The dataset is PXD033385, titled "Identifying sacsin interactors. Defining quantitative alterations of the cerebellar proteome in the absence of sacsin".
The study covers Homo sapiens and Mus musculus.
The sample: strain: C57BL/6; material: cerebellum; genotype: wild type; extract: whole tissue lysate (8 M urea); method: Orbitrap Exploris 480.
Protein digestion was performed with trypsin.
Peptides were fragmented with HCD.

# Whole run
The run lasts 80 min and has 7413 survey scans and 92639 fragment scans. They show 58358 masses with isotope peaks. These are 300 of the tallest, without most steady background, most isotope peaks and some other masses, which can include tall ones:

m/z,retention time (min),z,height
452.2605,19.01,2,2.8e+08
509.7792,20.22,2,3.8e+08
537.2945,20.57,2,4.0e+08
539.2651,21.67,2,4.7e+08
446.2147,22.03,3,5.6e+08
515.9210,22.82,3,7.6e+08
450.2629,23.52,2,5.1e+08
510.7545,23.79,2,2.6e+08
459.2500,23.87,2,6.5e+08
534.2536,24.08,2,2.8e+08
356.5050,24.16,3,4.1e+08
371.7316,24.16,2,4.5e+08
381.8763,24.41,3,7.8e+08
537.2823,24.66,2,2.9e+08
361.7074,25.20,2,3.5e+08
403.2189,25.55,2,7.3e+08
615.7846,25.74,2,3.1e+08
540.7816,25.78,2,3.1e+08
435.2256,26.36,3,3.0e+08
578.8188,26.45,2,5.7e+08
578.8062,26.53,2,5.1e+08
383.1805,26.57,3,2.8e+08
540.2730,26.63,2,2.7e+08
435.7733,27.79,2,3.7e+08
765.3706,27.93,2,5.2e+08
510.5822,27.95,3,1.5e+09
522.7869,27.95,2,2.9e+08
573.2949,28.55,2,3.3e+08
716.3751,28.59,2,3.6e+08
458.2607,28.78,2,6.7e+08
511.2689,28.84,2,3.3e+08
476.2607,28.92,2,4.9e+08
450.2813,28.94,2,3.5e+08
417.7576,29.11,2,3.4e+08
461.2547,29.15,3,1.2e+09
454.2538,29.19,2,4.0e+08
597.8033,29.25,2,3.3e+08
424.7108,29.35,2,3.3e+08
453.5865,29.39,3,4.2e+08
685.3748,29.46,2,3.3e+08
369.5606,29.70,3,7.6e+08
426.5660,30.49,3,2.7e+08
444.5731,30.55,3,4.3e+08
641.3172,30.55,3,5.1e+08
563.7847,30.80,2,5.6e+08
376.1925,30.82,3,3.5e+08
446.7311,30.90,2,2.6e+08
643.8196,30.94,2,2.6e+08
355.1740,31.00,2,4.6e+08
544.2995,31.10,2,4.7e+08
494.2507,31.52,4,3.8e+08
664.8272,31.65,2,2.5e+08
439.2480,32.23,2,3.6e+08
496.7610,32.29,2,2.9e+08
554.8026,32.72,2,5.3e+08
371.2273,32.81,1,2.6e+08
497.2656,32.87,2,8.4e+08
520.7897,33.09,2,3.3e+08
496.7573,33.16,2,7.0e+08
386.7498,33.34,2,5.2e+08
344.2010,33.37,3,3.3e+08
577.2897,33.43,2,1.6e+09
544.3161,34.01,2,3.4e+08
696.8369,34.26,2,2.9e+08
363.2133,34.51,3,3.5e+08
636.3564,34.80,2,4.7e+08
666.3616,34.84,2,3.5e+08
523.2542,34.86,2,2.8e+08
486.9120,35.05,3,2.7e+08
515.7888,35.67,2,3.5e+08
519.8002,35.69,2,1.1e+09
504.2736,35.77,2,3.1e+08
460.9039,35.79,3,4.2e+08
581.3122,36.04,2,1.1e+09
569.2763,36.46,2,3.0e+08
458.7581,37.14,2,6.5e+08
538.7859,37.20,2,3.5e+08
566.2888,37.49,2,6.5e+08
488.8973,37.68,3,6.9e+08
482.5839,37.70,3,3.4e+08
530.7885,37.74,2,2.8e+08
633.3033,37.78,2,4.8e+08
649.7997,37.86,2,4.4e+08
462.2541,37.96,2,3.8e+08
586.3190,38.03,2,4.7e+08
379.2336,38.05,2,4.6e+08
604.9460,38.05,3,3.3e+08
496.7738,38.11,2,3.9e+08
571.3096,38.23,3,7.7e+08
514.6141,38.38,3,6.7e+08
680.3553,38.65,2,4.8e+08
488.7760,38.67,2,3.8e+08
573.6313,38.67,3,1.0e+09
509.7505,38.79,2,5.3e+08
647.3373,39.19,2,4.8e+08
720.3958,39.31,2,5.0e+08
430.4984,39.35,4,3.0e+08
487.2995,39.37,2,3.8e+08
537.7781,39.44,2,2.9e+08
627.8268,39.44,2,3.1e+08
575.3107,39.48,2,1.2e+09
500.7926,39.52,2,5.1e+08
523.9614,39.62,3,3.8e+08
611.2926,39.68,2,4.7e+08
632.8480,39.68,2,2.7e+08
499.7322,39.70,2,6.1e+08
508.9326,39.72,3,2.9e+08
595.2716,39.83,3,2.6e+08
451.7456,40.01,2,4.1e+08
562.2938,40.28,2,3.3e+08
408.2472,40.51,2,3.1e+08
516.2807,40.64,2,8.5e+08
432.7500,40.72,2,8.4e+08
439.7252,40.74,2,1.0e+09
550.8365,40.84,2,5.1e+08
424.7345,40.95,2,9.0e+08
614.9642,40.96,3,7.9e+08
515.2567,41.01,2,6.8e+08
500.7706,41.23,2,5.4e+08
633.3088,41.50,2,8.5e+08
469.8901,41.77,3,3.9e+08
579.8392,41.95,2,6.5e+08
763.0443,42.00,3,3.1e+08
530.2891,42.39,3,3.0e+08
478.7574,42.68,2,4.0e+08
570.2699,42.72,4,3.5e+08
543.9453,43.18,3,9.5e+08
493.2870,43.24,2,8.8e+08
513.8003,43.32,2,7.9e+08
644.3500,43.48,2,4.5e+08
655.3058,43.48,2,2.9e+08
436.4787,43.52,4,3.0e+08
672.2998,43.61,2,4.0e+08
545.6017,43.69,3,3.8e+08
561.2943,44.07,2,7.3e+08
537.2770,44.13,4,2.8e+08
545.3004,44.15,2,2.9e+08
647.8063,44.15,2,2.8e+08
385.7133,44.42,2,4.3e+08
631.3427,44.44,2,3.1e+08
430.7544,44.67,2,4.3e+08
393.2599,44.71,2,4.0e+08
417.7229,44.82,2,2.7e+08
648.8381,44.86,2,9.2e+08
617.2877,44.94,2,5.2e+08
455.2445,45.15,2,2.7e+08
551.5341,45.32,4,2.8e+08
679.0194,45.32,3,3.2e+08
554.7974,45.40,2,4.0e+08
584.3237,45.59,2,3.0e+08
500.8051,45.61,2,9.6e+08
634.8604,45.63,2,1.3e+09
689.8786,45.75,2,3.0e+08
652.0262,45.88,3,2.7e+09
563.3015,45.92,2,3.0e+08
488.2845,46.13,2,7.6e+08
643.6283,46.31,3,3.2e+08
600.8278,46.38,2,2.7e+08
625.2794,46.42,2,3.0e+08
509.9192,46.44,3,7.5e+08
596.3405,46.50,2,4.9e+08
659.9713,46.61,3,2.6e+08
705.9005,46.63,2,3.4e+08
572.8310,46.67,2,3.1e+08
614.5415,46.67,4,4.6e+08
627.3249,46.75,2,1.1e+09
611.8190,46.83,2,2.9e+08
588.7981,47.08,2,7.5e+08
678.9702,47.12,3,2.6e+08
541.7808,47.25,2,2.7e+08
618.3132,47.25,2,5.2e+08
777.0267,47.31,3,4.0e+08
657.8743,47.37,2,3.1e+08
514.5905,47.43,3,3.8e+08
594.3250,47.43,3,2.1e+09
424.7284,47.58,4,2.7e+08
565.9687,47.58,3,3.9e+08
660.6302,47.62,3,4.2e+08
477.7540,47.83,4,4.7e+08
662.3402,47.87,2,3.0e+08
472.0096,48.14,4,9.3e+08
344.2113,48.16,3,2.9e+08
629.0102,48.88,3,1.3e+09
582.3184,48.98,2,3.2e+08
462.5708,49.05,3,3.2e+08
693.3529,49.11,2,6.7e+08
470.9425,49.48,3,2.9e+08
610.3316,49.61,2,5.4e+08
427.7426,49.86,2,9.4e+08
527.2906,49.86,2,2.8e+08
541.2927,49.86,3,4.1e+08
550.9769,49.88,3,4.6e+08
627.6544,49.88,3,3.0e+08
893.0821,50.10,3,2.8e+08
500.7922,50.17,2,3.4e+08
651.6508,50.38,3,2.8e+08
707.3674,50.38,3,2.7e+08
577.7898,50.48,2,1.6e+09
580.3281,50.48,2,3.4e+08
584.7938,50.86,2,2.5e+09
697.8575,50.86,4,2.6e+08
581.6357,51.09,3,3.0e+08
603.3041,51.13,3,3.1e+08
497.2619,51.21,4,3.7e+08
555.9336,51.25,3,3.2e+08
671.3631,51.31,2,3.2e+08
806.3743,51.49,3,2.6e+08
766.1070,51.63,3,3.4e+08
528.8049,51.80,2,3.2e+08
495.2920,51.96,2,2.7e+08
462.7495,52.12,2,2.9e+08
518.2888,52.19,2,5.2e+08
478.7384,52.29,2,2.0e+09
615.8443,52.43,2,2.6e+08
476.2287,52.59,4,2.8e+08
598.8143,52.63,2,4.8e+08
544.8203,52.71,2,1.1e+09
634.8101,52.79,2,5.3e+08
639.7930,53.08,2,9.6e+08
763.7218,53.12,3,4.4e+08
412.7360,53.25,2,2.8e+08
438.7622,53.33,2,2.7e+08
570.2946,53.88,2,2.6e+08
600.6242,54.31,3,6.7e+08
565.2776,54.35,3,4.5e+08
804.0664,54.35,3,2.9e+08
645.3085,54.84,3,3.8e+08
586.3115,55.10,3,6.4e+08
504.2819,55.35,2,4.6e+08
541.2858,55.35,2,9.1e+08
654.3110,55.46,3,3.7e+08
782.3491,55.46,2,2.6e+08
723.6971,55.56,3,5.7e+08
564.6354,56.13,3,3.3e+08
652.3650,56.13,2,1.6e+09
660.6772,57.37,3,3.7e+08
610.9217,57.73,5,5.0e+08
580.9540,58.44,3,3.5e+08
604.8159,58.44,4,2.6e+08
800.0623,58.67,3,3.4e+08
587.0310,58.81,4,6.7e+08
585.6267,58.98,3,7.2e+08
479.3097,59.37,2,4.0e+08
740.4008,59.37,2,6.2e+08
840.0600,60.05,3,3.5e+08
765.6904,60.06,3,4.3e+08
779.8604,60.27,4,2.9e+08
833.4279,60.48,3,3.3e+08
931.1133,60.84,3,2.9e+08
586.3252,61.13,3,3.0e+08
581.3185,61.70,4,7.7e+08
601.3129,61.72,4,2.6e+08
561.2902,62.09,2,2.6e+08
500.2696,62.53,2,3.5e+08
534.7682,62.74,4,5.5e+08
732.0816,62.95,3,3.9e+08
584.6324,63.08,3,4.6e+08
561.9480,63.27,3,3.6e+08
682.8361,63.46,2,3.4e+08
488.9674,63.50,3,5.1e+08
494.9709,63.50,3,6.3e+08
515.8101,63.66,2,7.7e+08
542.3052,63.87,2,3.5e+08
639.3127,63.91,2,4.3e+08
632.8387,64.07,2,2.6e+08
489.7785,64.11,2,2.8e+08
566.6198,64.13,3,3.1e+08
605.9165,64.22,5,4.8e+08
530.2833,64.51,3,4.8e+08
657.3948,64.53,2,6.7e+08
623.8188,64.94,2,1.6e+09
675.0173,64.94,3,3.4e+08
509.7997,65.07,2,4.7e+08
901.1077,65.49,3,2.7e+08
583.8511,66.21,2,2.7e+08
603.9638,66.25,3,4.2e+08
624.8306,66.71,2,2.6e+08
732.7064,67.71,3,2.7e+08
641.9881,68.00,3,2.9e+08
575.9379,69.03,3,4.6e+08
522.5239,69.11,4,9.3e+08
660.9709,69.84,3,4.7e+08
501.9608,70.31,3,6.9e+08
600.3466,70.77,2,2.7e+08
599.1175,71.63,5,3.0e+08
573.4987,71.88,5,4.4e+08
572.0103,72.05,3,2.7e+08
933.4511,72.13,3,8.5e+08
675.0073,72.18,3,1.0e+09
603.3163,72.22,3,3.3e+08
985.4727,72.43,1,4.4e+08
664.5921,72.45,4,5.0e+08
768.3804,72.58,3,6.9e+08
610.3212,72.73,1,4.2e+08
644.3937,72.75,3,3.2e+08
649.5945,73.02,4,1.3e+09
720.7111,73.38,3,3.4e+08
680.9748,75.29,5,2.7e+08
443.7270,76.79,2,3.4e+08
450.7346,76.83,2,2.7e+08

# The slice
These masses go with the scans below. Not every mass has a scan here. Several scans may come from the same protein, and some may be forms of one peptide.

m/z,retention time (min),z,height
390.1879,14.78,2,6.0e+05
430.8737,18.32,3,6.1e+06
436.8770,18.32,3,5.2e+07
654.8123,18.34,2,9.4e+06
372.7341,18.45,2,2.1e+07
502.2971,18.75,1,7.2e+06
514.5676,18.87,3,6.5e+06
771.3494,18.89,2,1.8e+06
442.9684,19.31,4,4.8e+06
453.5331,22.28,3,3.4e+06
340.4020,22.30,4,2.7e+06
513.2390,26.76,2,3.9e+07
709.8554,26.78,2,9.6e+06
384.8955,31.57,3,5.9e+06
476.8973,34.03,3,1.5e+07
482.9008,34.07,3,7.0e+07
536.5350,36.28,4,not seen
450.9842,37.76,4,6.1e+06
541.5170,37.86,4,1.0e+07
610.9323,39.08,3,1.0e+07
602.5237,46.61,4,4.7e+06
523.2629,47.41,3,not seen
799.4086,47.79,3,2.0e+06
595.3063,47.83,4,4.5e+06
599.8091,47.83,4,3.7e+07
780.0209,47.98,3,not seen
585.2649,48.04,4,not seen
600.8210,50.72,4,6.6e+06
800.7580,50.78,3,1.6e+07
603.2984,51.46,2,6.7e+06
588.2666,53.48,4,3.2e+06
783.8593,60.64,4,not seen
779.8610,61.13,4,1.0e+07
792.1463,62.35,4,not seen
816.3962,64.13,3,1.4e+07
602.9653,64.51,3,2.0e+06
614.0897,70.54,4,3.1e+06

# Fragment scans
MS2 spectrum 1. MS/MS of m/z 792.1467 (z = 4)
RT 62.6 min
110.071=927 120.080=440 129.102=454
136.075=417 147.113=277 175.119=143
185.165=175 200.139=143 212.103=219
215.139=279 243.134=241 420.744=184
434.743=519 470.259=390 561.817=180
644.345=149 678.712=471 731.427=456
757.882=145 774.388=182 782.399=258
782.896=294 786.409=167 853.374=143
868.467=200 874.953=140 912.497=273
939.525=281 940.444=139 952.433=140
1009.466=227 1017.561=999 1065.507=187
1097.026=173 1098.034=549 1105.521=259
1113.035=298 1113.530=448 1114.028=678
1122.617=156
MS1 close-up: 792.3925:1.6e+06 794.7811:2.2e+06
Likeliest peptide: YRGIIQHAPNLENIELYW[+31.9898]NSYNNRR
Confidence: less likely
Peaks accounted for: 110.071: immonium H; 136.075: immonium Y; 175.119: y1; 434.743: b7++; 470.259: b8++; 731.427: b6; 786.409: b19+++; 868.467: b7; 874.953: b15++; 939.525: b8; 1065.507: y16++; 1105.521: y17-NH3++; 1114.028: y17++

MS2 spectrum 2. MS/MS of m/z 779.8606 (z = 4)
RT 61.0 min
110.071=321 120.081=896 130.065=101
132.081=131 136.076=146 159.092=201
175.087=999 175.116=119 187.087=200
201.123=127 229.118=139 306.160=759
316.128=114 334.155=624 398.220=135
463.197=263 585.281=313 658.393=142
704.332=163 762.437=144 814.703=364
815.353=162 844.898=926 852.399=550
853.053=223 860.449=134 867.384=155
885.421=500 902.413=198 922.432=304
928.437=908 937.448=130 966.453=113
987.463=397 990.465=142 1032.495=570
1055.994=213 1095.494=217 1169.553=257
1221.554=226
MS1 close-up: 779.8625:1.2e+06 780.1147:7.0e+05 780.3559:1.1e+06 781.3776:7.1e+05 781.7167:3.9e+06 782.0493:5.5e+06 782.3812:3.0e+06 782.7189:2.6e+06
Likeliest peptide: FWEVISDEHGIDPTGTYHGDSDLQLER
Confidence: almost certain
Peaks accounted for: 110.071: immonium H; 120.081: immonium F; 136.076: immonium Y; 159.092: immonium W; 175.116: y1; 201.123: int IS; 229.118: int EV; 306.160: a2; 316.128: int WE; 334.155: b2; 463.197: b3; 585.281: y10++; 658.393: y5; 704.332: y19+++; 814.703: y22+++; 844.898: y15++; 852.399: y23+++; 860.449: y7; 885.421: y24+++; 902.413: y16++; 928.437: y25+++; 987.463: y18++; 990.465: y26+++; 1032.495: y9; 1055.994: y19++; 1169.553: y10; 1221.554: y22++

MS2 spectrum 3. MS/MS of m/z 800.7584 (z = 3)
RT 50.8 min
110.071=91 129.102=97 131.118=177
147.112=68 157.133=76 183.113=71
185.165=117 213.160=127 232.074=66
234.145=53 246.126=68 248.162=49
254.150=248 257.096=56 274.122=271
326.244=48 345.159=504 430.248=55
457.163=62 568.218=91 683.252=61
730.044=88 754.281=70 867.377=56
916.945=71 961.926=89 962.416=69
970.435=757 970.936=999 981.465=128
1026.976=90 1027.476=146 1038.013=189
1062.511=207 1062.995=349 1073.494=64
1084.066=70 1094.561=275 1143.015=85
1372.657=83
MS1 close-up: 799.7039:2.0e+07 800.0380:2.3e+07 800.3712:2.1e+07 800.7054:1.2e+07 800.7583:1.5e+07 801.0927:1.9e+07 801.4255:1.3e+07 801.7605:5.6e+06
Likeliest peptide: LVIIEGDLERTEERAELAESK
Confidence: highly likely
Peaks accounted for: 129.102: y1-H2O; 147.112: y1; 185.165: a2; 213.160: b2; 234.145: y2; 326.244: b3; 730.044: y19+++; 916.945: y16++; 981.465: y17++; 1038.013: y18++; 1084.066: b19++; 1094.561: y19++
Looks chimeric with: LC[+57.0215]AIPNLRENYGELADC[+57.0215]C[+57.0215]TK, charge 3, m/z 799.70; its peaks: 248.162: y2; 274.122: b2; 345.159: b3; 568.218: y4; 683.252: y5; 754.281: y6

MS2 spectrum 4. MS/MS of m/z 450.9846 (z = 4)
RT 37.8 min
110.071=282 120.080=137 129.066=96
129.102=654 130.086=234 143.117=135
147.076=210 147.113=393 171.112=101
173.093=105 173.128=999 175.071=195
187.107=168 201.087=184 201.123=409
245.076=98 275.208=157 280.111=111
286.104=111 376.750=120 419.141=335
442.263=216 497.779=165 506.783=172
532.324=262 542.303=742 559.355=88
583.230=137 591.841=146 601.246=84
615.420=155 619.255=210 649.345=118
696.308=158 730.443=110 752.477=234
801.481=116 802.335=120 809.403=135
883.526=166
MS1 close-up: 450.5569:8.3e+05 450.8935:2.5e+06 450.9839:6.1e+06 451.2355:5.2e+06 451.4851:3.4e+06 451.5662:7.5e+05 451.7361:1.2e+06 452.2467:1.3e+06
Likeliest peptide: TVSSEDVAEMHNILKK
Confidence: almost certain
Peaks accounted for: 110.071: immonium H; 129.102: y1-H2O; 130.086: y1-NH3; 143.117: int VA-CO; 147.076: int SS-CO; 147.113: y1; 171.112: int VA; 173.093: int AE-CO; 173.128: a2; 175.071: int SS; 187.107: int VS; 201.087: int AE; 201.123: b2; 245.076: int ED; 275.208: y2; 419.141: int SSED; 442.263: y7++; 497.779: y8-H2O++; 506.783: y8++; 542.303: y9++; 591.841: y10++; 601.246: b6-H2O; 615.420: y5; 619.255: b6; 649.345: y11++; 752.477: y6; 883.526: y7

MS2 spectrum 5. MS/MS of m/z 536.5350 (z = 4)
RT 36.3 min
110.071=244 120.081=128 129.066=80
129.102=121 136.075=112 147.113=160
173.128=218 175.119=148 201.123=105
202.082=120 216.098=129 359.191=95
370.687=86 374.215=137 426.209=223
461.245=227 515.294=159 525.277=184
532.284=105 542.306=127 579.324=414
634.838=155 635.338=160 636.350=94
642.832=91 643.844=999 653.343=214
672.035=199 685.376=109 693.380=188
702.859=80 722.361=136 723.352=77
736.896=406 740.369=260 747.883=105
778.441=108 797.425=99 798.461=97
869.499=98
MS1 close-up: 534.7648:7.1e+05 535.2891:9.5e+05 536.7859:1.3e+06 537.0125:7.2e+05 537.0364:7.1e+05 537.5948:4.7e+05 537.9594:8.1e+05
Likeliest peptide: EGTRVQSVEQIREVASGAAR
Confidence: almost certain
Peaks accounted for: 129.066: int GA; 175.119: y1; 216.098: int QS; 370.687: b7-H2O++; 374.215: y4; 426.209: b4-H2O; 461.245: y5; 515.294: y10++; 525.277: b5-H2O; 532.284: y6; 579.324: y11++; 634.838: y12-H2O++; 635.338: y12-H2O++ 13C; 643.844: y12++; 653.343: b6-H2O; 672.035: y19+++; 693.380: y13++; 736.896: y14++; 740.369: b7-H2O; 747.883: b13-H2O++; 797.425: b14-H2O++

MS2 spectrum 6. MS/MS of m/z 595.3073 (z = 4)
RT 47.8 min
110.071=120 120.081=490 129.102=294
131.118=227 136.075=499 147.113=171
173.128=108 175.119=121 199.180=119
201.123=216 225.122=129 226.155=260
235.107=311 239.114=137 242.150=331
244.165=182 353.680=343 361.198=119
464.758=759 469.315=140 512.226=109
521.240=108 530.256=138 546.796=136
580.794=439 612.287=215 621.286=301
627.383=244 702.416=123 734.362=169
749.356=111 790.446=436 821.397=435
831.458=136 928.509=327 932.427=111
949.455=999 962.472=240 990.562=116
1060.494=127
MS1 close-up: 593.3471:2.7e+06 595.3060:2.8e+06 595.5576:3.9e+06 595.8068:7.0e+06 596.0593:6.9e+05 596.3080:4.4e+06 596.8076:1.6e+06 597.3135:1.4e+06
Likeliest peptide: THSVET[-18.0106]PYGSVTFTVYGTPKPK
Confidence: less likely
Alternatives: THS[-18.0106]VETPYGSVTFTVYGTPKPK - less likely; THSVETPYGS[-18.0106]VTFTVYGTPKPK - less likely; THSVETPYGSVT[-18.0106]FTVYGTPKPK - less likely
The peaks do not settle the modification site.
Fragments explained for the first candidate: 110.071: immonium H; 120.081: immonium F; 129.102: y1-H2O; 136.075: immonium Y; 147.113: y1; 226.155: y2-H2O; 239.114: b2; 244.165: y2; 469.315: y4; 512.226: b10-H2O++; 521.240: b10++; 612.287: b12-H2O++; 627.383: y6; 790.446: y7; 990.562: y9

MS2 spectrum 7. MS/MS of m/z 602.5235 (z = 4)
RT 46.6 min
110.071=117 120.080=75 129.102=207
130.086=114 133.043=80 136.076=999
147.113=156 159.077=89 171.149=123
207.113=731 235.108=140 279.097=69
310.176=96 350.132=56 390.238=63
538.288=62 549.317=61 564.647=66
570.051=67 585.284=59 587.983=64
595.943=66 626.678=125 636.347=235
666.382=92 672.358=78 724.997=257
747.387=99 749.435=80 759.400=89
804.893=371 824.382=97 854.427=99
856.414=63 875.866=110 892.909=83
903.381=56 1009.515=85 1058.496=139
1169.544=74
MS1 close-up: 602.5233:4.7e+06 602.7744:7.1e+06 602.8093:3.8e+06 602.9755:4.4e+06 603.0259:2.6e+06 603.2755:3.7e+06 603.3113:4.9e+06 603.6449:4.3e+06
Likeliest peptide: AYDATTHFETTC[+57.0215]DDIKDIYK
Confidence: almost certain
Peaks accounted for: 110.071: immonium H; 120.080: immonium F; 129.102: y1-H2O; 130.086: y1-NH3; 133.043: immonium C(cam); 136.076: immonium Y; 147.113: y1; 207.113: a2; 235.108: b2; 279.097: int YD; 310.176: y2; 350.132: b3; 390.238: y6++; 538.288: y4; 585.284: y9++; 666.382: y5; 724.997: y18+++; 824.382: y13++; 892.909: y14++; 1009.515: y8; 1169.544: y9
Looks chimeric with: VVDEREQMAISGGFIR, charge 3, m/z 602.98; its peaks: 549.317: y5; 636.347: y6; 749.435: y7; 856.414: b7; 1058.496: b9

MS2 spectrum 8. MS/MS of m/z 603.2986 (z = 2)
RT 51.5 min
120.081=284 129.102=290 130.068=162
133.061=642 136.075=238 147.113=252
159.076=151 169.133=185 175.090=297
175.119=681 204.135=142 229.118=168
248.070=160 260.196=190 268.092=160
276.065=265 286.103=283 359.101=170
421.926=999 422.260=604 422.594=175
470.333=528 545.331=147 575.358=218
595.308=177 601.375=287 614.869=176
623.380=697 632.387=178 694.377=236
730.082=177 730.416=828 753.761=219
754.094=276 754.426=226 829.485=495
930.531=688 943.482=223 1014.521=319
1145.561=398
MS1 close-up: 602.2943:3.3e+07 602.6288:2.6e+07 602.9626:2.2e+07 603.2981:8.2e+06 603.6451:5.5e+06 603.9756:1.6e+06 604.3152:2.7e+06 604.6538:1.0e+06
Likeliest peptide: DC[+57.0215]TVEMPILK
Confidence: almost certain
Peaks accounted for: 129.102: y1-H2O; 147.113: y1; 248.070: a2; 260.196: y2; 276.065: b2; 359.101: b3-H2O; 470.333: y4; 601.375: y5; 730.416: y6; 829.485: y7; 930.531: y8

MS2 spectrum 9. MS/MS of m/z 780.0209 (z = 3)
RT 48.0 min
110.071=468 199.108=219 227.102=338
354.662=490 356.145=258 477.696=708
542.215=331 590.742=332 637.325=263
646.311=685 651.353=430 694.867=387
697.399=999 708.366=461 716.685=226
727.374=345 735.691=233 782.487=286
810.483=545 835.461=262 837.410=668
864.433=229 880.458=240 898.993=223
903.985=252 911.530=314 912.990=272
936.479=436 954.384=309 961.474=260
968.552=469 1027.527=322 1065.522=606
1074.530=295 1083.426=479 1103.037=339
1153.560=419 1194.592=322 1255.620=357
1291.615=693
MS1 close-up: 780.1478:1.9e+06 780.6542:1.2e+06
Likeliest peptide: RNGHNEMDEPMFTQPLMYK
Confidence: highly likely
Peaks accounted for: 110.071: immonium H; 354.662: b6++; 477.696: b8++; 542.215: b9++; 590.742: b10++; 651.353: y5; 880.458: y7; 954.384: b8; 1027.527: y8; 1083.426: b9; 1255.620: y10
Looks chimeric with: RLLEQGITGPEGHVLSHPEEVEAEAVYR, charge 4, m/z 779.65; its peaks: 637.325: y5; 697.399: b6; 708.366: y6; 810.483: b7; 837.410: y7; 911.530: b8; 936.479: y8; 968.552: b9; 1065.522: y9; 1291.615: y11

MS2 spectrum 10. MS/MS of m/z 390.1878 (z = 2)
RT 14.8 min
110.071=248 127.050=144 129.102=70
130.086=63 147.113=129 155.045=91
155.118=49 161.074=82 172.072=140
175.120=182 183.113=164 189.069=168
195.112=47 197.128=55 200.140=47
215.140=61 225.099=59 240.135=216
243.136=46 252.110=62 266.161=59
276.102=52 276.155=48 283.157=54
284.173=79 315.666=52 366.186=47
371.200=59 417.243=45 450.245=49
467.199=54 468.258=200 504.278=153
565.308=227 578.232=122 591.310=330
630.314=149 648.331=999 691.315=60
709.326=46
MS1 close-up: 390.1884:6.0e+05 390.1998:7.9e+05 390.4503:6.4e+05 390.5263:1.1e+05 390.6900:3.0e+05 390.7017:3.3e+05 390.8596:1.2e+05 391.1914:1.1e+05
Likeliest peptide: MGSSIER
Confidence: almost certain
Peaks accounted for: 161.074: a2; 175.120: y1; 189.069: b2; 215.140: int IE-CO; 243.136: int IE; 276.102: b3; 315.666: y6-H2O++; 417.243: y3; 504.278: y4; 591.310: y5; 630.314: y6-H2O; 648.331: y6

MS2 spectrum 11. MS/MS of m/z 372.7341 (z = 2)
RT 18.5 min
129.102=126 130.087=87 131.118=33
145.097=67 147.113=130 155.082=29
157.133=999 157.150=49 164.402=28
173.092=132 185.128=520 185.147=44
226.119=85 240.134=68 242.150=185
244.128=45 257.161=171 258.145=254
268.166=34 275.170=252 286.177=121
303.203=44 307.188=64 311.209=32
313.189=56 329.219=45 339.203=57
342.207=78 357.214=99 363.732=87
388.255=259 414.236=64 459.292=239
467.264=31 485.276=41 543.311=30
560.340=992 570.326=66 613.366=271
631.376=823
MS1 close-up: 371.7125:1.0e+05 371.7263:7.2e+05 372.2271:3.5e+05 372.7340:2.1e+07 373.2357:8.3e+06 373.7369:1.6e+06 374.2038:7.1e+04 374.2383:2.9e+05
Likeliest peptide: LATALQK
Confidence: almost certain
Peaks accounted for: 129.102: y1-H2O; 130.087: y1-NH3; 145.097: int AT-CO; 147.113: y1; 155.082: int AT-H2O; 157.133: a2; 173.092: int AT; 185.128: b2; 226.119: int ATA-H2O; 242.150: int LQ; 244.128: int ATA; 257.161: y2-H2O; 258.145: y2-NH3; 268.166: b3-H2O; 275.170: y2; 286.177: b3; 307.188: y6-H2O++; 313.189: int ALQ; 329.219: a4; 339.203: b4-H2O; 357.214: b4; 363.732: p-H2O++; 388.255: y3; 414.236: int TALQ; 459.292: y4; 543.311: y5-NH3; 560.340: y5; 613.366: y6-H2O; 631.376: y6

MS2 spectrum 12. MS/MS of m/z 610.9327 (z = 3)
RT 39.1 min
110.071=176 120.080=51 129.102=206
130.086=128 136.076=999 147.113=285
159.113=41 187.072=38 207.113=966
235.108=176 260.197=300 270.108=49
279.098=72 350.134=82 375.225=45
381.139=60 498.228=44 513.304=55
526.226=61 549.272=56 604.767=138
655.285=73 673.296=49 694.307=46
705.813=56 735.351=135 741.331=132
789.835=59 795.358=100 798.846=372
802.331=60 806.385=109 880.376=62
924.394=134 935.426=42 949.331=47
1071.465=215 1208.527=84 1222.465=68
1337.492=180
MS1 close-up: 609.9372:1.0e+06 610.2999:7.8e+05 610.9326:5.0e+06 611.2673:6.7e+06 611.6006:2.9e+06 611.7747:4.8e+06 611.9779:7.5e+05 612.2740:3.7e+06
Against scan 7, the neutral mass is about 576.29 Da lighter. Recurring here: that scan's b2, b3 and y1. Moved by the same mass, divided by the ion's charge: that scan's y14++ to 604.767 (y10++ here).
Likeliest peptide: AYDATTHFETTCDDIK
Confidence: almost certain
Peaks accounted for: 110.071: immonium H; 120.080: immonium F; 129.102: y1-H2O; 130.086: y1-NH3; 136.076: immonium Y; 147.113: y1; 187.072: int DA; 207.113: a2; 235.108: b2; 260.197: y2; 279.098: int YD; 350.134: b3; 375.225: y3; 604.767: y10++; 655.285: y11++; 694.307: y6; 705.813: y12++; 741.331: y13++; 789.835: y14-H2O++; 795.358: y7; 798.846: y14++; 880.376: y15++; 924.394: y8; 1071.465: y9; 1208.527: y10

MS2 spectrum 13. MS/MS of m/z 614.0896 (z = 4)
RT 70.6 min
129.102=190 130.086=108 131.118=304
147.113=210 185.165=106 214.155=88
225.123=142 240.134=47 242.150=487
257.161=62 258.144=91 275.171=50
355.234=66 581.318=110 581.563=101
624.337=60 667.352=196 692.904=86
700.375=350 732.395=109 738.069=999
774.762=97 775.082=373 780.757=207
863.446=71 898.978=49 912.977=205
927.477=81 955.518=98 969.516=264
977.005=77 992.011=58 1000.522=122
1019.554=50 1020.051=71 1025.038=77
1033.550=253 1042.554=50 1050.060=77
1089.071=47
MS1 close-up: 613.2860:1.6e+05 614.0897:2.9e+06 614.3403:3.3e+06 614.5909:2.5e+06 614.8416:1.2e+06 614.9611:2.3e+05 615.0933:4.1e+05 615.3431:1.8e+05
Likeliest peptide: IQLVEEELDRAQERLATALQK
Confidence: almost certain
Peaks accounted for: 129.102: y1-H2O; 130.086: y1-NH3; 147.113: y1; 214.155: a2; 225.123: b2-NH3; 242.150: b2; 257.161: y2-H2O; 258.144: y2-NH3; 275.171: y2; 355.234: b3; 581.318: y15+++; 624.337: y16+++; 667.352: y17+++; 692.904: y12++; 700.375: y18+++; 738.069: y19+++; 780.757: y20+++; 992.011: y17-NH3++; 1000.522: y17++; 1025.038: b18-NH3++; 1033.550: b18++; 1050.060: y18++

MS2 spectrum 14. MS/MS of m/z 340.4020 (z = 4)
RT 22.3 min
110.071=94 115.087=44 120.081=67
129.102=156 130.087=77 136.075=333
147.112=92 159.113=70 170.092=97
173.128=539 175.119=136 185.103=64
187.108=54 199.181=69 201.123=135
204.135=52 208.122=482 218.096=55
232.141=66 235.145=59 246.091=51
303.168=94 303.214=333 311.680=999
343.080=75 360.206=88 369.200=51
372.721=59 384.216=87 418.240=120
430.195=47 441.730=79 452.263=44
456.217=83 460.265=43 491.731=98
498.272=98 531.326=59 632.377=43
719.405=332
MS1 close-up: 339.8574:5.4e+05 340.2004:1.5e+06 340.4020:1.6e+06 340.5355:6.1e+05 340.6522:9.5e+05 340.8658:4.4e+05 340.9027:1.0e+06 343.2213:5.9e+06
Likeliest peptide: NMMAACDPRHGR
Confidence: almost certain
Peaks accounted for: 110.071: immonium H; 175.119: y1; 185.103: y3++; 208.122: y5+++; 218.096: a2; 232.141: y2; 246.091: b2; 303.168: y5-NH3++; 311.680: y5++; 369.200: y3; 456.217: y8++; 491.731: y9++

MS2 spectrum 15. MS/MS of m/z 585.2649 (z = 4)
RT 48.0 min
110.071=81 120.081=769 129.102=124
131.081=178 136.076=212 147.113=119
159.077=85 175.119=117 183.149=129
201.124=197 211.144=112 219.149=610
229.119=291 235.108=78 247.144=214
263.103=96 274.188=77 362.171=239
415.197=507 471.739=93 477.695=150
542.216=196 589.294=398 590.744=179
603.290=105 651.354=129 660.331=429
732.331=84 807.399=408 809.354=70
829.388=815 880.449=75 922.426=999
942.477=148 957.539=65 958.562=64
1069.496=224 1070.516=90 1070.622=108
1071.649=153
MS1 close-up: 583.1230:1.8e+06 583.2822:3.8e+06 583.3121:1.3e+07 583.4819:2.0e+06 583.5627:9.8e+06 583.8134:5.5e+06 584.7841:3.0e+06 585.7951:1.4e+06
Same neutral mass as scan 9, at another charge and at about the same time. Recurring here: scan 9's b8++, b9++, b10++ and y5.
Likeliest peptide: RNGHNEMDEPMFTQPLMYK
Confidence: highly likely
Peaks accounted for: 110.071: immonium H; 120.081: immonium F; 129.102: y1-H2O; 136.076: immonium Y; 147.113: y1; 477.695: b8++; 542.216: b9++; 590.744: b10++; 651.354: y5

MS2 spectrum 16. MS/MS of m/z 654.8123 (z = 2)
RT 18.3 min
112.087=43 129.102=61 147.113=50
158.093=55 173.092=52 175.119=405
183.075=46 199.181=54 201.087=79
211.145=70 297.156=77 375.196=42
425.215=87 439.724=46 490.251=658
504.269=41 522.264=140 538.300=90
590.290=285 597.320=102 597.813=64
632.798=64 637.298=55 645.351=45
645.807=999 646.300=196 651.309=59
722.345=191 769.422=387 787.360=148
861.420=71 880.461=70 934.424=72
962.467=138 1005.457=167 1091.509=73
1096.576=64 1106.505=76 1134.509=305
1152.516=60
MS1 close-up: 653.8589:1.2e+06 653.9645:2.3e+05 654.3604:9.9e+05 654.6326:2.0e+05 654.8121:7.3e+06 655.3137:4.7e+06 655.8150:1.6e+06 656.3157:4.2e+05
Likeliest peptide: EAETRAEFAER
Confidence: almost certain
Peaks accounted for: 112.087: immonium R-NH3; 158.093: y1-NH3; 173.092: a2; 175.119: y1; 183.075: b2-H2O; 201.087: b2; 375.196: y3; 439.724: y7++; 490.251: y8++; 522.264: y4; 590.290: y10++; 645.807: p-H2O++; 646.300: p-NH3++; 651.309: y5; 722.345: y6; 787.360: b7; 861.420: y7-NH3; 934.424: b8; 962.467: y8-NH3; 1005.457: b9; 1091.509: y9-NH3; 1106.505: a10; 1134.509: b10

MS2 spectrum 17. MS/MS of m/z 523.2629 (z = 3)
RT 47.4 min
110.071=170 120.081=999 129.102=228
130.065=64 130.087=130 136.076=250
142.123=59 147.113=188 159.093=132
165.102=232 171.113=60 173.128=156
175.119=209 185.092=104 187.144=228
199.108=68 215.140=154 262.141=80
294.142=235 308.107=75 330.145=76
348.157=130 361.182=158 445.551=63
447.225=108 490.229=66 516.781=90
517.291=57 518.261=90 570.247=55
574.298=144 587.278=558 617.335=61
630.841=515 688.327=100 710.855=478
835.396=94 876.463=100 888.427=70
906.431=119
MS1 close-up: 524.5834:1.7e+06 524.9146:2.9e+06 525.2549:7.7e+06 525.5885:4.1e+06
Likeliest peptide: FC[+57.0215]LDRPLTTAMSR
Confidence: highly likely
Peaks accounted for: 120.081: immonium F; 175.119: y1; 308.107: b2; 516.781: y9++; 574.298: y10++; 630.841: y11++; 688.327: b12-H2O++; 710.855: y12++; 876.463: y8
Looks chimeric with: ITPSYVAFTPEGER, charge 3, m/z 522.93; its peaks: 215.140: b2; 361.182: y3; 490.229: y4; 587.278: y5; 835.396: y7; 906.431: y8

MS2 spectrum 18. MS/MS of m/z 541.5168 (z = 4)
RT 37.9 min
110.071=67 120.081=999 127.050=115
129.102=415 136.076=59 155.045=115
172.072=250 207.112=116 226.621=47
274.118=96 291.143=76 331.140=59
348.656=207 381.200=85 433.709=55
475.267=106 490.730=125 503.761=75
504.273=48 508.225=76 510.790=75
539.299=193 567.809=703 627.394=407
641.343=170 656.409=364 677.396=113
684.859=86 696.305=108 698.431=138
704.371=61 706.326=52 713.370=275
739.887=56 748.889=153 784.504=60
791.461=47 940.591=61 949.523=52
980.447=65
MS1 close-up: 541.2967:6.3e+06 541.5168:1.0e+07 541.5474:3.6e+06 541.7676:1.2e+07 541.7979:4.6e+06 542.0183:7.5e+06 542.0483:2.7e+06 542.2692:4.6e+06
Likeliest peptide: GNFGGSFAGSFGGAGGHAPGVARK
Confidence: highly likely
Peaks accounted for: 110.071: immonium H; 120.081: immonium F; 129.102: y1-H2O; 155.045: b2-NH3; 172.072: b2; 291.143: a3; 475.267: y10++; 510.790: y11++; 539.299: y12++; 567.809: y13++; 627.394: y6; 641.343: y14++; 684.859: y15++; 698.431: y7; 704.371: y16-H2O++; 713.370: y16++; 739.887: y17-H2O++; 748.889: y17++; 949.523: y10

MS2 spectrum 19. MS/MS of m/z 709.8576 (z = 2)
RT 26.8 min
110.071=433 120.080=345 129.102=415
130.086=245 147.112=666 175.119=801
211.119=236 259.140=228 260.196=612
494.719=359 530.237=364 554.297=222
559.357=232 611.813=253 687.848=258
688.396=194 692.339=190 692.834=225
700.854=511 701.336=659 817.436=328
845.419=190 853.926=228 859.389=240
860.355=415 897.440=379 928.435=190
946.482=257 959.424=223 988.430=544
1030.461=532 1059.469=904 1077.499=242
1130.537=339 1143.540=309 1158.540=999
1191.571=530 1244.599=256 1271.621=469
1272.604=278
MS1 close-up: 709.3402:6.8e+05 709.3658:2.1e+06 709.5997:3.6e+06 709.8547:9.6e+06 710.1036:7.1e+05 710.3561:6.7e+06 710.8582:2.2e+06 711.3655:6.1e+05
Likeliest peptide: ARNMEEEVAITR
Confidence: almost certain
Peaks accounted for: 175.119: y1; 211.119: b2-NH3; 259.140: y2-NH3; 559.357: y5; 688.396: y6; 700.854: p-H2O++; 701.336: p-NH3++; 817.436: y7; 860.355: b7; 946.482: y8; 959.424: b8; 1030.461: b9; 1143.540: b10; 1191.571: y10; 1244.599: b11

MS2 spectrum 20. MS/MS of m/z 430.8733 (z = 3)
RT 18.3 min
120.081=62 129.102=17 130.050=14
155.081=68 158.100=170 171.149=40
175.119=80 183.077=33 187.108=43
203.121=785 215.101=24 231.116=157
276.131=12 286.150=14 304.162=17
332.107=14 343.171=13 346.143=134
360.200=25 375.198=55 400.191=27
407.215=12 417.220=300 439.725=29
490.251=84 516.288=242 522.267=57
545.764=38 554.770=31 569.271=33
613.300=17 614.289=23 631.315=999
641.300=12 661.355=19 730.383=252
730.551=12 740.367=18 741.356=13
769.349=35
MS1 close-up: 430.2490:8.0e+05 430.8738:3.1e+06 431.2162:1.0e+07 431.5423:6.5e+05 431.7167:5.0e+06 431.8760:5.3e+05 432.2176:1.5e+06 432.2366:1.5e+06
Likeliest peptide: EAE[-18.0106]TRAEFAER
Confidence: less likely
Alternatives: E[-18.0106]AETRAEFAER - less likely
The peaks do not settle the modification site.
Fragments explained for the first candidate: 120.081: immonium F; 175.119: y1; 183.077: b2-H2O; 276.131: b5-H2O++; 286.150: y2-H2O; 304.162: y2; 375.198: y3; 439.725: y7++; 490.251: y8++; 522.267: y4; 545.764: y9++; 569.271: b5; 741.356: a7; 769.349: b7

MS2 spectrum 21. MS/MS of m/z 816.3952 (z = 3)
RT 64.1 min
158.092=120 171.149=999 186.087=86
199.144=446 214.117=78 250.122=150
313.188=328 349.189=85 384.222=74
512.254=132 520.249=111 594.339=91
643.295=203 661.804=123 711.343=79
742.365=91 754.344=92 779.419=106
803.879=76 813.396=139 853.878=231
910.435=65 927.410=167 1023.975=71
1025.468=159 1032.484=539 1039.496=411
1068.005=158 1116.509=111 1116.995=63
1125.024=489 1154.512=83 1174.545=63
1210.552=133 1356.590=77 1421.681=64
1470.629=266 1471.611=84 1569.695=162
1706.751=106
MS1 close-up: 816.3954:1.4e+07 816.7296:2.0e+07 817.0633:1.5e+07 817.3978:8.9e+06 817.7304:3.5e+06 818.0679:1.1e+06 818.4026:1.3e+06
Likeliest peptide: VVNAPIFHVNSDDPEAVMYVCK
Confidence: almost certain
Peaks accounted for: 158.092: int NA-CO; 171.149: a2; 186.087: int NA; 199.144: b2; 214.117: int VN; 250.122: y2; 313.188: b3; 349.189: y3; 384.222: b4; 512.254: y4; 520.249: y9++; 594.339: int PIFHV; 643.295: y5; 742.365: y6; 813.396: y7; 853.878: y15++; 927.410: y16++; 1023.975: y18-NH3++; 1032.484: y18++; 1039.496: y9; 1068.005: y19++; 1116.509: y20-NH3++; 1125.024: y20++; 1154.512: y10; 1174.545: y21++; 1356.590: y12; 1470.629: y13; 1569.695: y14; 1706.751: y15

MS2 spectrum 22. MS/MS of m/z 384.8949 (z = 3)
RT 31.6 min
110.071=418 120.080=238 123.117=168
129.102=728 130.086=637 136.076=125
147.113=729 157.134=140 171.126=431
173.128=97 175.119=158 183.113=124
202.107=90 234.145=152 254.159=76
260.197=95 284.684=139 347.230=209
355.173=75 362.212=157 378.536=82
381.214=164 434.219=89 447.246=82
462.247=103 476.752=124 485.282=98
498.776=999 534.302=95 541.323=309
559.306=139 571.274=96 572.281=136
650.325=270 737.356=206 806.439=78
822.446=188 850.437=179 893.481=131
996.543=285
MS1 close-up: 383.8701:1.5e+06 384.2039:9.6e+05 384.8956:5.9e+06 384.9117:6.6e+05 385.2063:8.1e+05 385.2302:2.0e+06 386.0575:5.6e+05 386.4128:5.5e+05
Likeliest peptide: AIT[-18.0106]GRIPDSLK
Confidence: more likely than not
Peaks accounted for: 129.102: y1-H2O; 130.086: y1-NH3; 147.113: y1; 157.134: a2; 260.197: y2; 347.230: y3; 447.246: b9++; 462.247: y4; 541.323: y10++; 559.306: y5; 806.439: b8; 893.481: b9

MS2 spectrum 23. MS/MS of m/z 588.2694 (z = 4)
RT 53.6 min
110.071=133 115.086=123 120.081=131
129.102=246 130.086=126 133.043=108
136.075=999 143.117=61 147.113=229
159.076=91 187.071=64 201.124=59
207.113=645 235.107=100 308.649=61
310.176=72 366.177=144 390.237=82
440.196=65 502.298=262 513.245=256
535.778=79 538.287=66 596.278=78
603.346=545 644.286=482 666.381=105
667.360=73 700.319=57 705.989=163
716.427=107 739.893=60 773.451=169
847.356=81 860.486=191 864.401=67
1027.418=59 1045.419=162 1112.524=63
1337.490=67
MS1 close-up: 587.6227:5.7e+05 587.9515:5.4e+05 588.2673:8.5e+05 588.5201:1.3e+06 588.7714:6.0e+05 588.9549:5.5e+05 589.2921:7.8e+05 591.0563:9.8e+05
Against scan 7, this peptide measures about 57.02 Da lighter. Recurring here: that scan's b2, y1, y2, y4, y5 and y6++. Moved by the same mass, divided by the ion's charge: that scan's y9 to 1112.524, y14++ to 864.401, y18+++ to 705.989.
Likeliest peptide: AYDATTHFETTCDDIKDIYK
Confidence: highly likely
Peaks accounted for: 110.071: immonium H; 120.081: immonium F; 129.102: y1-H2O; 130.086: y1-NH3; 136.075: immonium Y; 147.113: y1; 159.076: int DA-CO; 187.071: int DA; 207.113: a2; 235.107: b2; 310.176: y2; 390.237: y6++; 538.287: y4; 666.381: y5; 705.989: y18+++; 864.401: y14++; 1112.524: y9

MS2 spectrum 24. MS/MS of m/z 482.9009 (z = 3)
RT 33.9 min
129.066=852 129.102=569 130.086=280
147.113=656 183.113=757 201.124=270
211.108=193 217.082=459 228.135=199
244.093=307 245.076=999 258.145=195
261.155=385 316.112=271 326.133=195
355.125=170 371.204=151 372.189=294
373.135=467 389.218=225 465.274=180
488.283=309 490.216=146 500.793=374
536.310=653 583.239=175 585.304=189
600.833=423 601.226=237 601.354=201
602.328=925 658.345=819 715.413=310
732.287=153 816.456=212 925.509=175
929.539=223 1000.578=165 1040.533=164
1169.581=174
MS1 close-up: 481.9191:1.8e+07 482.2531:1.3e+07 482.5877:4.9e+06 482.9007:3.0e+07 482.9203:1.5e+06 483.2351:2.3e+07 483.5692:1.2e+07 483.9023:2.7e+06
Likeliest peptide: EVDEQMLNVQNK
Confidence: almost certain
Peaks accounted for: 129.102: y1-H2O; 130.086: y1-NH3; 147.113: y1; 201.124: a2; 211.108: b2-H2O; 261.155: y2; 326.133: b3-H2O; 355.125: int DEQ-H2O; 371.204: y3-H2O; 372.189: y3-NH3; 373.135: int DEQ; 389.218: y3; 488.283: y4; 583.239: b5-H2O; 585.304: y5-NH3; 602.328: y5; 715.413: y6; 732.287: b6

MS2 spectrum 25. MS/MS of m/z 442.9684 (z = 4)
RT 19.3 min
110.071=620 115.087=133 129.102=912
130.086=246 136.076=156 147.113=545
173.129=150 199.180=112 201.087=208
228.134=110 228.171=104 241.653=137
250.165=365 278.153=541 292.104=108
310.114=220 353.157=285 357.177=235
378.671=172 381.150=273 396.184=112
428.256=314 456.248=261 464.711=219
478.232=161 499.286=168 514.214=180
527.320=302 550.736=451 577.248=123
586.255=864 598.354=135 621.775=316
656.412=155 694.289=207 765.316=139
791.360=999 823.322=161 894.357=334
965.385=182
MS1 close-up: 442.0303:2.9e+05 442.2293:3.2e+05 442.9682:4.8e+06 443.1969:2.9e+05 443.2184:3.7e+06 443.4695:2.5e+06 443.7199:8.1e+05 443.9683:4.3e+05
Likeliest peptide: VKAEVAAGDHPTDAEMK
Confidence: almost certain
Peaks accounted for: 110.071: immonium H; 129.102: y1-H2O; 130.086: y1-NH3; 147.113: y1; 201.087: int AE; 228.171: b2; 278.153: y2; 310.114: int GDH; 381.150: int AGDH; 396.184: y7++; 464.711: y8++; 478.232: y4; 514.214: int PTDAE; 527.320: b5; 550.736: y10++; 577.248: y11-H2O++; 586.255: y11++; 598.354: b6; 621.775: y12++; 791.360: y7

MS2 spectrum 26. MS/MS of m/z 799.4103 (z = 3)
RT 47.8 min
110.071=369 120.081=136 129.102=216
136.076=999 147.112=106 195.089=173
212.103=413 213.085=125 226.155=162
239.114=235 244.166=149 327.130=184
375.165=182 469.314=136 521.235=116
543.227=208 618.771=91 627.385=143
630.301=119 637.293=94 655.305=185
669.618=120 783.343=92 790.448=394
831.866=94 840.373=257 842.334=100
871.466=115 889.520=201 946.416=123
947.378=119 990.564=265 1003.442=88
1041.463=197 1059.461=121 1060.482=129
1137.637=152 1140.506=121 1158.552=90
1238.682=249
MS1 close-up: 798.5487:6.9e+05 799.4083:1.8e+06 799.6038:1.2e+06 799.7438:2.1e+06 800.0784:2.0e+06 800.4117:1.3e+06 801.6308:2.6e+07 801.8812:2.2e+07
Likeliest peptide: THSVETPYGSVTFTVYGTPKPK
Confidence: almost certain
Peaks accounted for: 110.071: immonium H; 120.081: immonium F; 129.102: y1-H2O; 136.076: immonium Y; 147.112: y1; 226.155: y2-H2O; 239.114: b2; 244.166: y2; 469.314: y4; 521.235: b10-H2O++; 627.385: y6; 630.301: b12++; 637.293: b6-H2O; 655.305: b6; 790.448: y7; 871.466: y16++; 889.520: y8; 990.564: y9; 1041.463: b10-H2O; 1137.637: y10; 1158.552: b11; 1238.682: y11

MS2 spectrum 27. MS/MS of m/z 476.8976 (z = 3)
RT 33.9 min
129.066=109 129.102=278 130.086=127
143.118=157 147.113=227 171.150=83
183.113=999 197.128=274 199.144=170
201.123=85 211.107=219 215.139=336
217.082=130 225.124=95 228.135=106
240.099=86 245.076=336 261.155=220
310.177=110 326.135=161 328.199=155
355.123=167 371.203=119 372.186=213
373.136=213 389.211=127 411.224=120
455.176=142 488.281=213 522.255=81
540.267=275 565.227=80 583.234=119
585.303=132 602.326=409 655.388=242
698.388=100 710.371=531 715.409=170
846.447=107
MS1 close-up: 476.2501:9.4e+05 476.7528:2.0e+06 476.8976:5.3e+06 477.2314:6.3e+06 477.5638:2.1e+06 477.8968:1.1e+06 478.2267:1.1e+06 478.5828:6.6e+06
Compared with scan 24, this peptide measures about 18.01 Da lighter. The peaks in common include scan 24's y1, y2, y3, y4, y5 and y6.
Likeliest peptide: [-18.0106]-EVDEQMLNVQNK
Confidence: more likely than not
Peaks accounted for: 129.102: y1-H2O; 130.086: y1-NH3; 147.113: y1; 183.113: a2; 211.107: b2; 217.082: int DE-CO; 228.135: int LN; 245.076: int DE; 261.155: y2; 326.135: b3; 355.123: int DEQ-H2O; 371.203: y3-H2O; 372.186: y3-NH3; 373.136: int DEQ; 389.211: y3; 455.176: b4; 488.281: y4; 565.227: b5-H2O; 583.234: b5; 585.303: y5-NH3; 602.326: y5; 698.388: y6-NH3; 715.409: y6; 846.447: y7

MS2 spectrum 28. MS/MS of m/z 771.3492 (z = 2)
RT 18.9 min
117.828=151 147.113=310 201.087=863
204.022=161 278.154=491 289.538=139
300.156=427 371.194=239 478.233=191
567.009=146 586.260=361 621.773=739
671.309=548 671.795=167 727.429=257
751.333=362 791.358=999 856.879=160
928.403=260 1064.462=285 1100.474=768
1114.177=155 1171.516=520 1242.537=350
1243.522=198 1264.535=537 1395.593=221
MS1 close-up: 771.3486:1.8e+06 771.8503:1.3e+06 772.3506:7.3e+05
Compared with scan 25, this peptide measures about 227.16 Da lighter. Recurring here: that scan's y1, y2, y4, y7, y11++ and y12++. Shifted by that mass: scan 25's b5 to 300.156 (b3 here), b6 to 371.194 (b4 here).
Likeliest peptide: AEVAAGDHPTDAEMK
Confidence: almost certain
Peaks accounted for: 147.113: y1; 201.087: b2; 278.154: y2; 300.156: b3; 371.194: b4; 478.233: y4; 586.260: y11++; 621.773: y12++; 671.309: y13++; 751.333: b8; 791.358: y7; 928.403: y8; 1064.462: b11; 1100.474: y10; 1171.516: y11; 1242.537: y12; 1264.535: b13; 1395.593: b14

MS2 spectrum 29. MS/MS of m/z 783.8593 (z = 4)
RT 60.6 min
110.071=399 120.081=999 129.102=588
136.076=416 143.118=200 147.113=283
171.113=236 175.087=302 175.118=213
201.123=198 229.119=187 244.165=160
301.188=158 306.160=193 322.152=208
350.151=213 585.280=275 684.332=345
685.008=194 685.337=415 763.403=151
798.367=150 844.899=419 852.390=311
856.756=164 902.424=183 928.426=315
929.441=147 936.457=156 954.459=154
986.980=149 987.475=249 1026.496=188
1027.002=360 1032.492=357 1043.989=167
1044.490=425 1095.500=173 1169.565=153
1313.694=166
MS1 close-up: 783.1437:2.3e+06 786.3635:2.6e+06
Likeliest peptide: unknown

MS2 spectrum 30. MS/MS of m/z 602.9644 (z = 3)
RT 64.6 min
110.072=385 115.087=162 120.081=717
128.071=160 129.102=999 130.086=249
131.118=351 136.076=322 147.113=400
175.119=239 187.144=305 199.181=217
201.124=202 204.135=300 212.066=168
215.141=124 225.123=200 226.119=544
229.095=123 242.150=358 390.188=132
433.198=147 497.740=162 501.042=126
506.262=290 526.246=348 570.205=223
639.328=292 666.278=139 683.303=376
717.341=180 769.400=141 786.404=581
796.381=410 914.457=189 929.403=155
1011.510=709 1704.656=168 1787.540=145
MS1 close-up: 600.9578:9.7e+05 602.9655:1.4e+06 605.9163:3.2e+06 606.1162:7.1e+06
Likeliest peptide: C[+57.0215]HGNTLLPQFLGMYR
Confidence: almost certain
Peaks accounted for: 110.072: immonium H; 120.081: immonium F; 136.076: immonium Y; 175.119: y1; 187.144: int TL-CO; 215.141: int TL; 226.119: int PQ; 497.740: y8-NH3++; 506.262: y8++; 526.246: y4; 570.205: b5; 639.328: y5; 666.278: b6-NH3; 683.303: b6; 786.404: y6; 796.381: b7; 914.457: y7; 1011.510: y8

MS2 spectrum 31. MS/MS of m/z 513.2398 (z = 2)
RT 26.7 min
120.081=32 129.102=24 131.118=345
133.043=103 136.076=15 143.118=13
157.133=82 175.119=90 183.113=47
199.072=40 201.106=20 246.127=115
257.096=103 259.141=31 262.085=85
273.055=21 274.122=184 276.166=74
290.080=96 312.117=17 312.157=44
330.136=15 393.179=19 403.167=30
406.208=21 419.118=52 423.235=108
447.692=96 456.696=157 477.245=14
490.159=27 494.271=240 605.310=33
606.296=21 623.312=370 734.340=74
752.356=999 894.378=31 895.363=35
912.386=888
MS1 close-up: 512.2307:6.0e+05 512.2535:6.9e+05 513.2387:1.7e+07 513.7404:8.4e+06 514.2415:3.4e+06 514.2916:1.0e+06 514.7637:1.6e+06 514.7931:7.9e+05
Likeliest peptide: IC[+57.0215]EEAFTR
Confidence: almost certain
Peaks accounted for: 120.081: immonium F; 133.043: immonium C(cam); 175.119: y1; 246.127: a2; 259.141: y2-NH3; 262.085: int C[+57.0215]E-CO; 274.122: b2; 276.166: y2; 290.080: int C[+57.0215]E; 312.157: y5++; 403.167: b3; 406.208: y3-NH3; 423.235: y3; 447.692: y7-H2O++; 456.696: y7++; 477.245: y4-NH3; 490.159: int C[+57.0215]EEA; 494.271: y4; 623.312: y5; 734.340: y6-H2O; 752.356: y6; 894.378: y7-H2O; 895.363: y7-NH3; 912.386: y7

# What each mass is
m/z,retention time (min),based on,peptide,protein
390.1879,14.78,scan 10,MGSSIER,Hnrnpm
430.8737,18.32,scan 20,EAE[-18.0106]TRAEFAER (only a guess),"Tpm1 (or a close relative), if the peptide is right"
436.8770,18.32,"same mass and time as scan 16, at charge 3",EAETRAEFAER,Tpm1 (or a close relative)
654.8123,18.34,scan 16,EAETRAEFAER,Tpm1 (or a close relative)
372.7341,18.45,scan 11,LATALQK,Tpm1 (or a close relative)
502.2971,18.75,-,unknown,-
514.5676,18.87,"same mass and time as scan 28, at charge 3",AEVAAGDHPTDAEMK,Fkbp4
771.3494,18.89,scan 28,AEVAAGDHPTDAEMK,Fkbp4
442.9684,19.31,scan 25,VKAEVAAGDHPTDAEMK,Fkbp4
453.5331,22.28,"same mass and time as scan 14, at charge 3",NMMAACDPRHGR,Tubb4b (or a close relative)
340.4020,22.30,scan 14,NMMAACDPRHGR,Tubb4b (or a close relative)
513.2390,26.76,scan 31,IC[+57.0215]EEAFTR,Ogdh
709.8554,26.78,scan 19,ARNMEEEVAITR,Ogdh
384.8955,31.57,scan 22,AIT[-18.0106]GRIPDSLK (uncertain),"Ctbp1, if the peptide is right"
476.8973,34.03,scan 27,[-18.0106]-EVDEQMLNVQNK (uncertain),"Tubb4b (or a close relative), if the peptide is right"
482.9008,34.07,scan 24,EVDEQMLNVQNK,Tubb4b (or a close relative)
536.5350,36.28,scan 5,EGTRVQSVEQIREVASGAAR,Ctbp1 (or a close relative)
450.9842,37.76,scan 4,TVSSEDVAEMHNILKK,Pip4k2b
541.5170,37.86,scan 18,GNFGGSFAGSFGGAGGHAPGVARK,Hnrnpm
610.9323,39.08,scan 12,AYDATTHFETTCDDIK,Gdi2
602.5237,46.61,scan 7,AYDATTHFETTC[+57.0215]DDIKDIYK,Gdi2
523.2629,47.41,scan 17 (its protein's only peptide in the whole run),FC[+57.0215]LDRPLTTAMSR,Sfpq (rests on one peptide)
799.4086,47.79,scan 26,THSVETPYGSVTFTVYGTPKPK,Ndrg2
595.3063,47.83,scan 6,THSVET[-18.0106]PYGSVTFTVYGTPKPK (only a guess),"Ndrg2, if the peptide is right"
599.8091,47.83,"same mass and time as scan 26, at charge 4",THSVETPYGSVTFTVYGTPKPK,Ndrg2
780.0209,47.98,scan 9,RNGHNEMDEPMFTQPLMYK,Ogdh
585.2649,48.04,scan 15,RNGHNEMDEPMFTQPLMYK,Ogdh
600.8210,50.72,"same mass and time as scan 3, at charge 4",LVIIEGDLERTEERAELAESK,a variant or close relative of Tpm1
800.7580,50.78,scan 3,LVIIEGDLERTEERAELAESK,a variant or close relative of Tpm1
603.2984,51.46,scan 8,DC[+57.0215]TVEMPILK,Ctbp1 (or a close relative)
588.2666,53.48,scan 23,AYDATTHFETTCDDIKDIYK,Gdi2
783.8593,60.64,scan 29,unknown,-
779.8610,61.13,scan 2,FWEVISDEHGIDPTGTYHGDSDLQLER,Tubb4b (or a close relative)
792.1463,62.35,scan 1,YRGIIQHAPNLENIELYW[+31.9898]NSYNNRR (only a guess),"Ndrg2, if the peptide is right"
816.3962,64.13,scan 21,VVNAPIFHVNSDDPEAVMYVCK,Ogdh
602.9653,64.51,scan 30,C[+57.0215]HGNTLLPQFLGMYR,Pip4k2b (or a close relative)
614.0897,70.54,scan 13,IQLVEEELDRAQERLATALQK,Tpm1 (or a close relative)

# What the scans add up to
- Scans 2, 14 and 24: 3 peptides of Tubulin beta-4B chain (Tubb4b, P68372). These scans cover residues 20-46, 298-309 and 325-336 of its 445 residues. Each could also come from a close relative. Scan 27 may belong here too.
- Scans 3, 11, 13 and 16: 4 peptides of Tropomyosin alpha-1 chain (Tpm1, P58771) or of its close relatives. Scan 20 may belong here too.
- Scans 4 and 30: 2 peptides of Phosphatidylinositol 5-phosphate 4-kinase type-2 beta (Pip4k2b, Q80XI4). These scans cover residues 151-166 and 174-188 of its 416 residues. 1 of the peptides could also come from a close relative.
- Scans 5 and 8: 2 peptides of C-terminal-binding protein 1 (Ctbp1, O88712). These scans cover residues 37-46 and 152-171 of its 441 residues. Each could also come from a close relative. Scan 22 may belong here too.
- Scans 7, 12 and 23: 2 peptides of Rab GDP dissociation inhibitor beta (Gdi2, Q61598). These scans cover residues 403-422 of its 445 residues.
- Scans 9, 15, 19, 21 and 31: 4 peptides of 2-oxoglutarate dehydrogenase complex component E1 (Ogdh, Q60597). These scans cover residues 467-488, 510-528, 565-572 and 918-929 of its 1023 residues.
- Scans 10 and 18: 2 peptides of Heterogeneous nuclear ribonucleoprotein M (Hnrnpm, Q9D0E1). These scans cover residues 449-455 and 627-650 of its 729 residues.
- Scans 25 and 28: 2 peptides of Peptidyl-prolyl cis-trans isomerase FKBP4 (Fkbp4, P30416). These scans cover residues 425-441 of its 458 residues.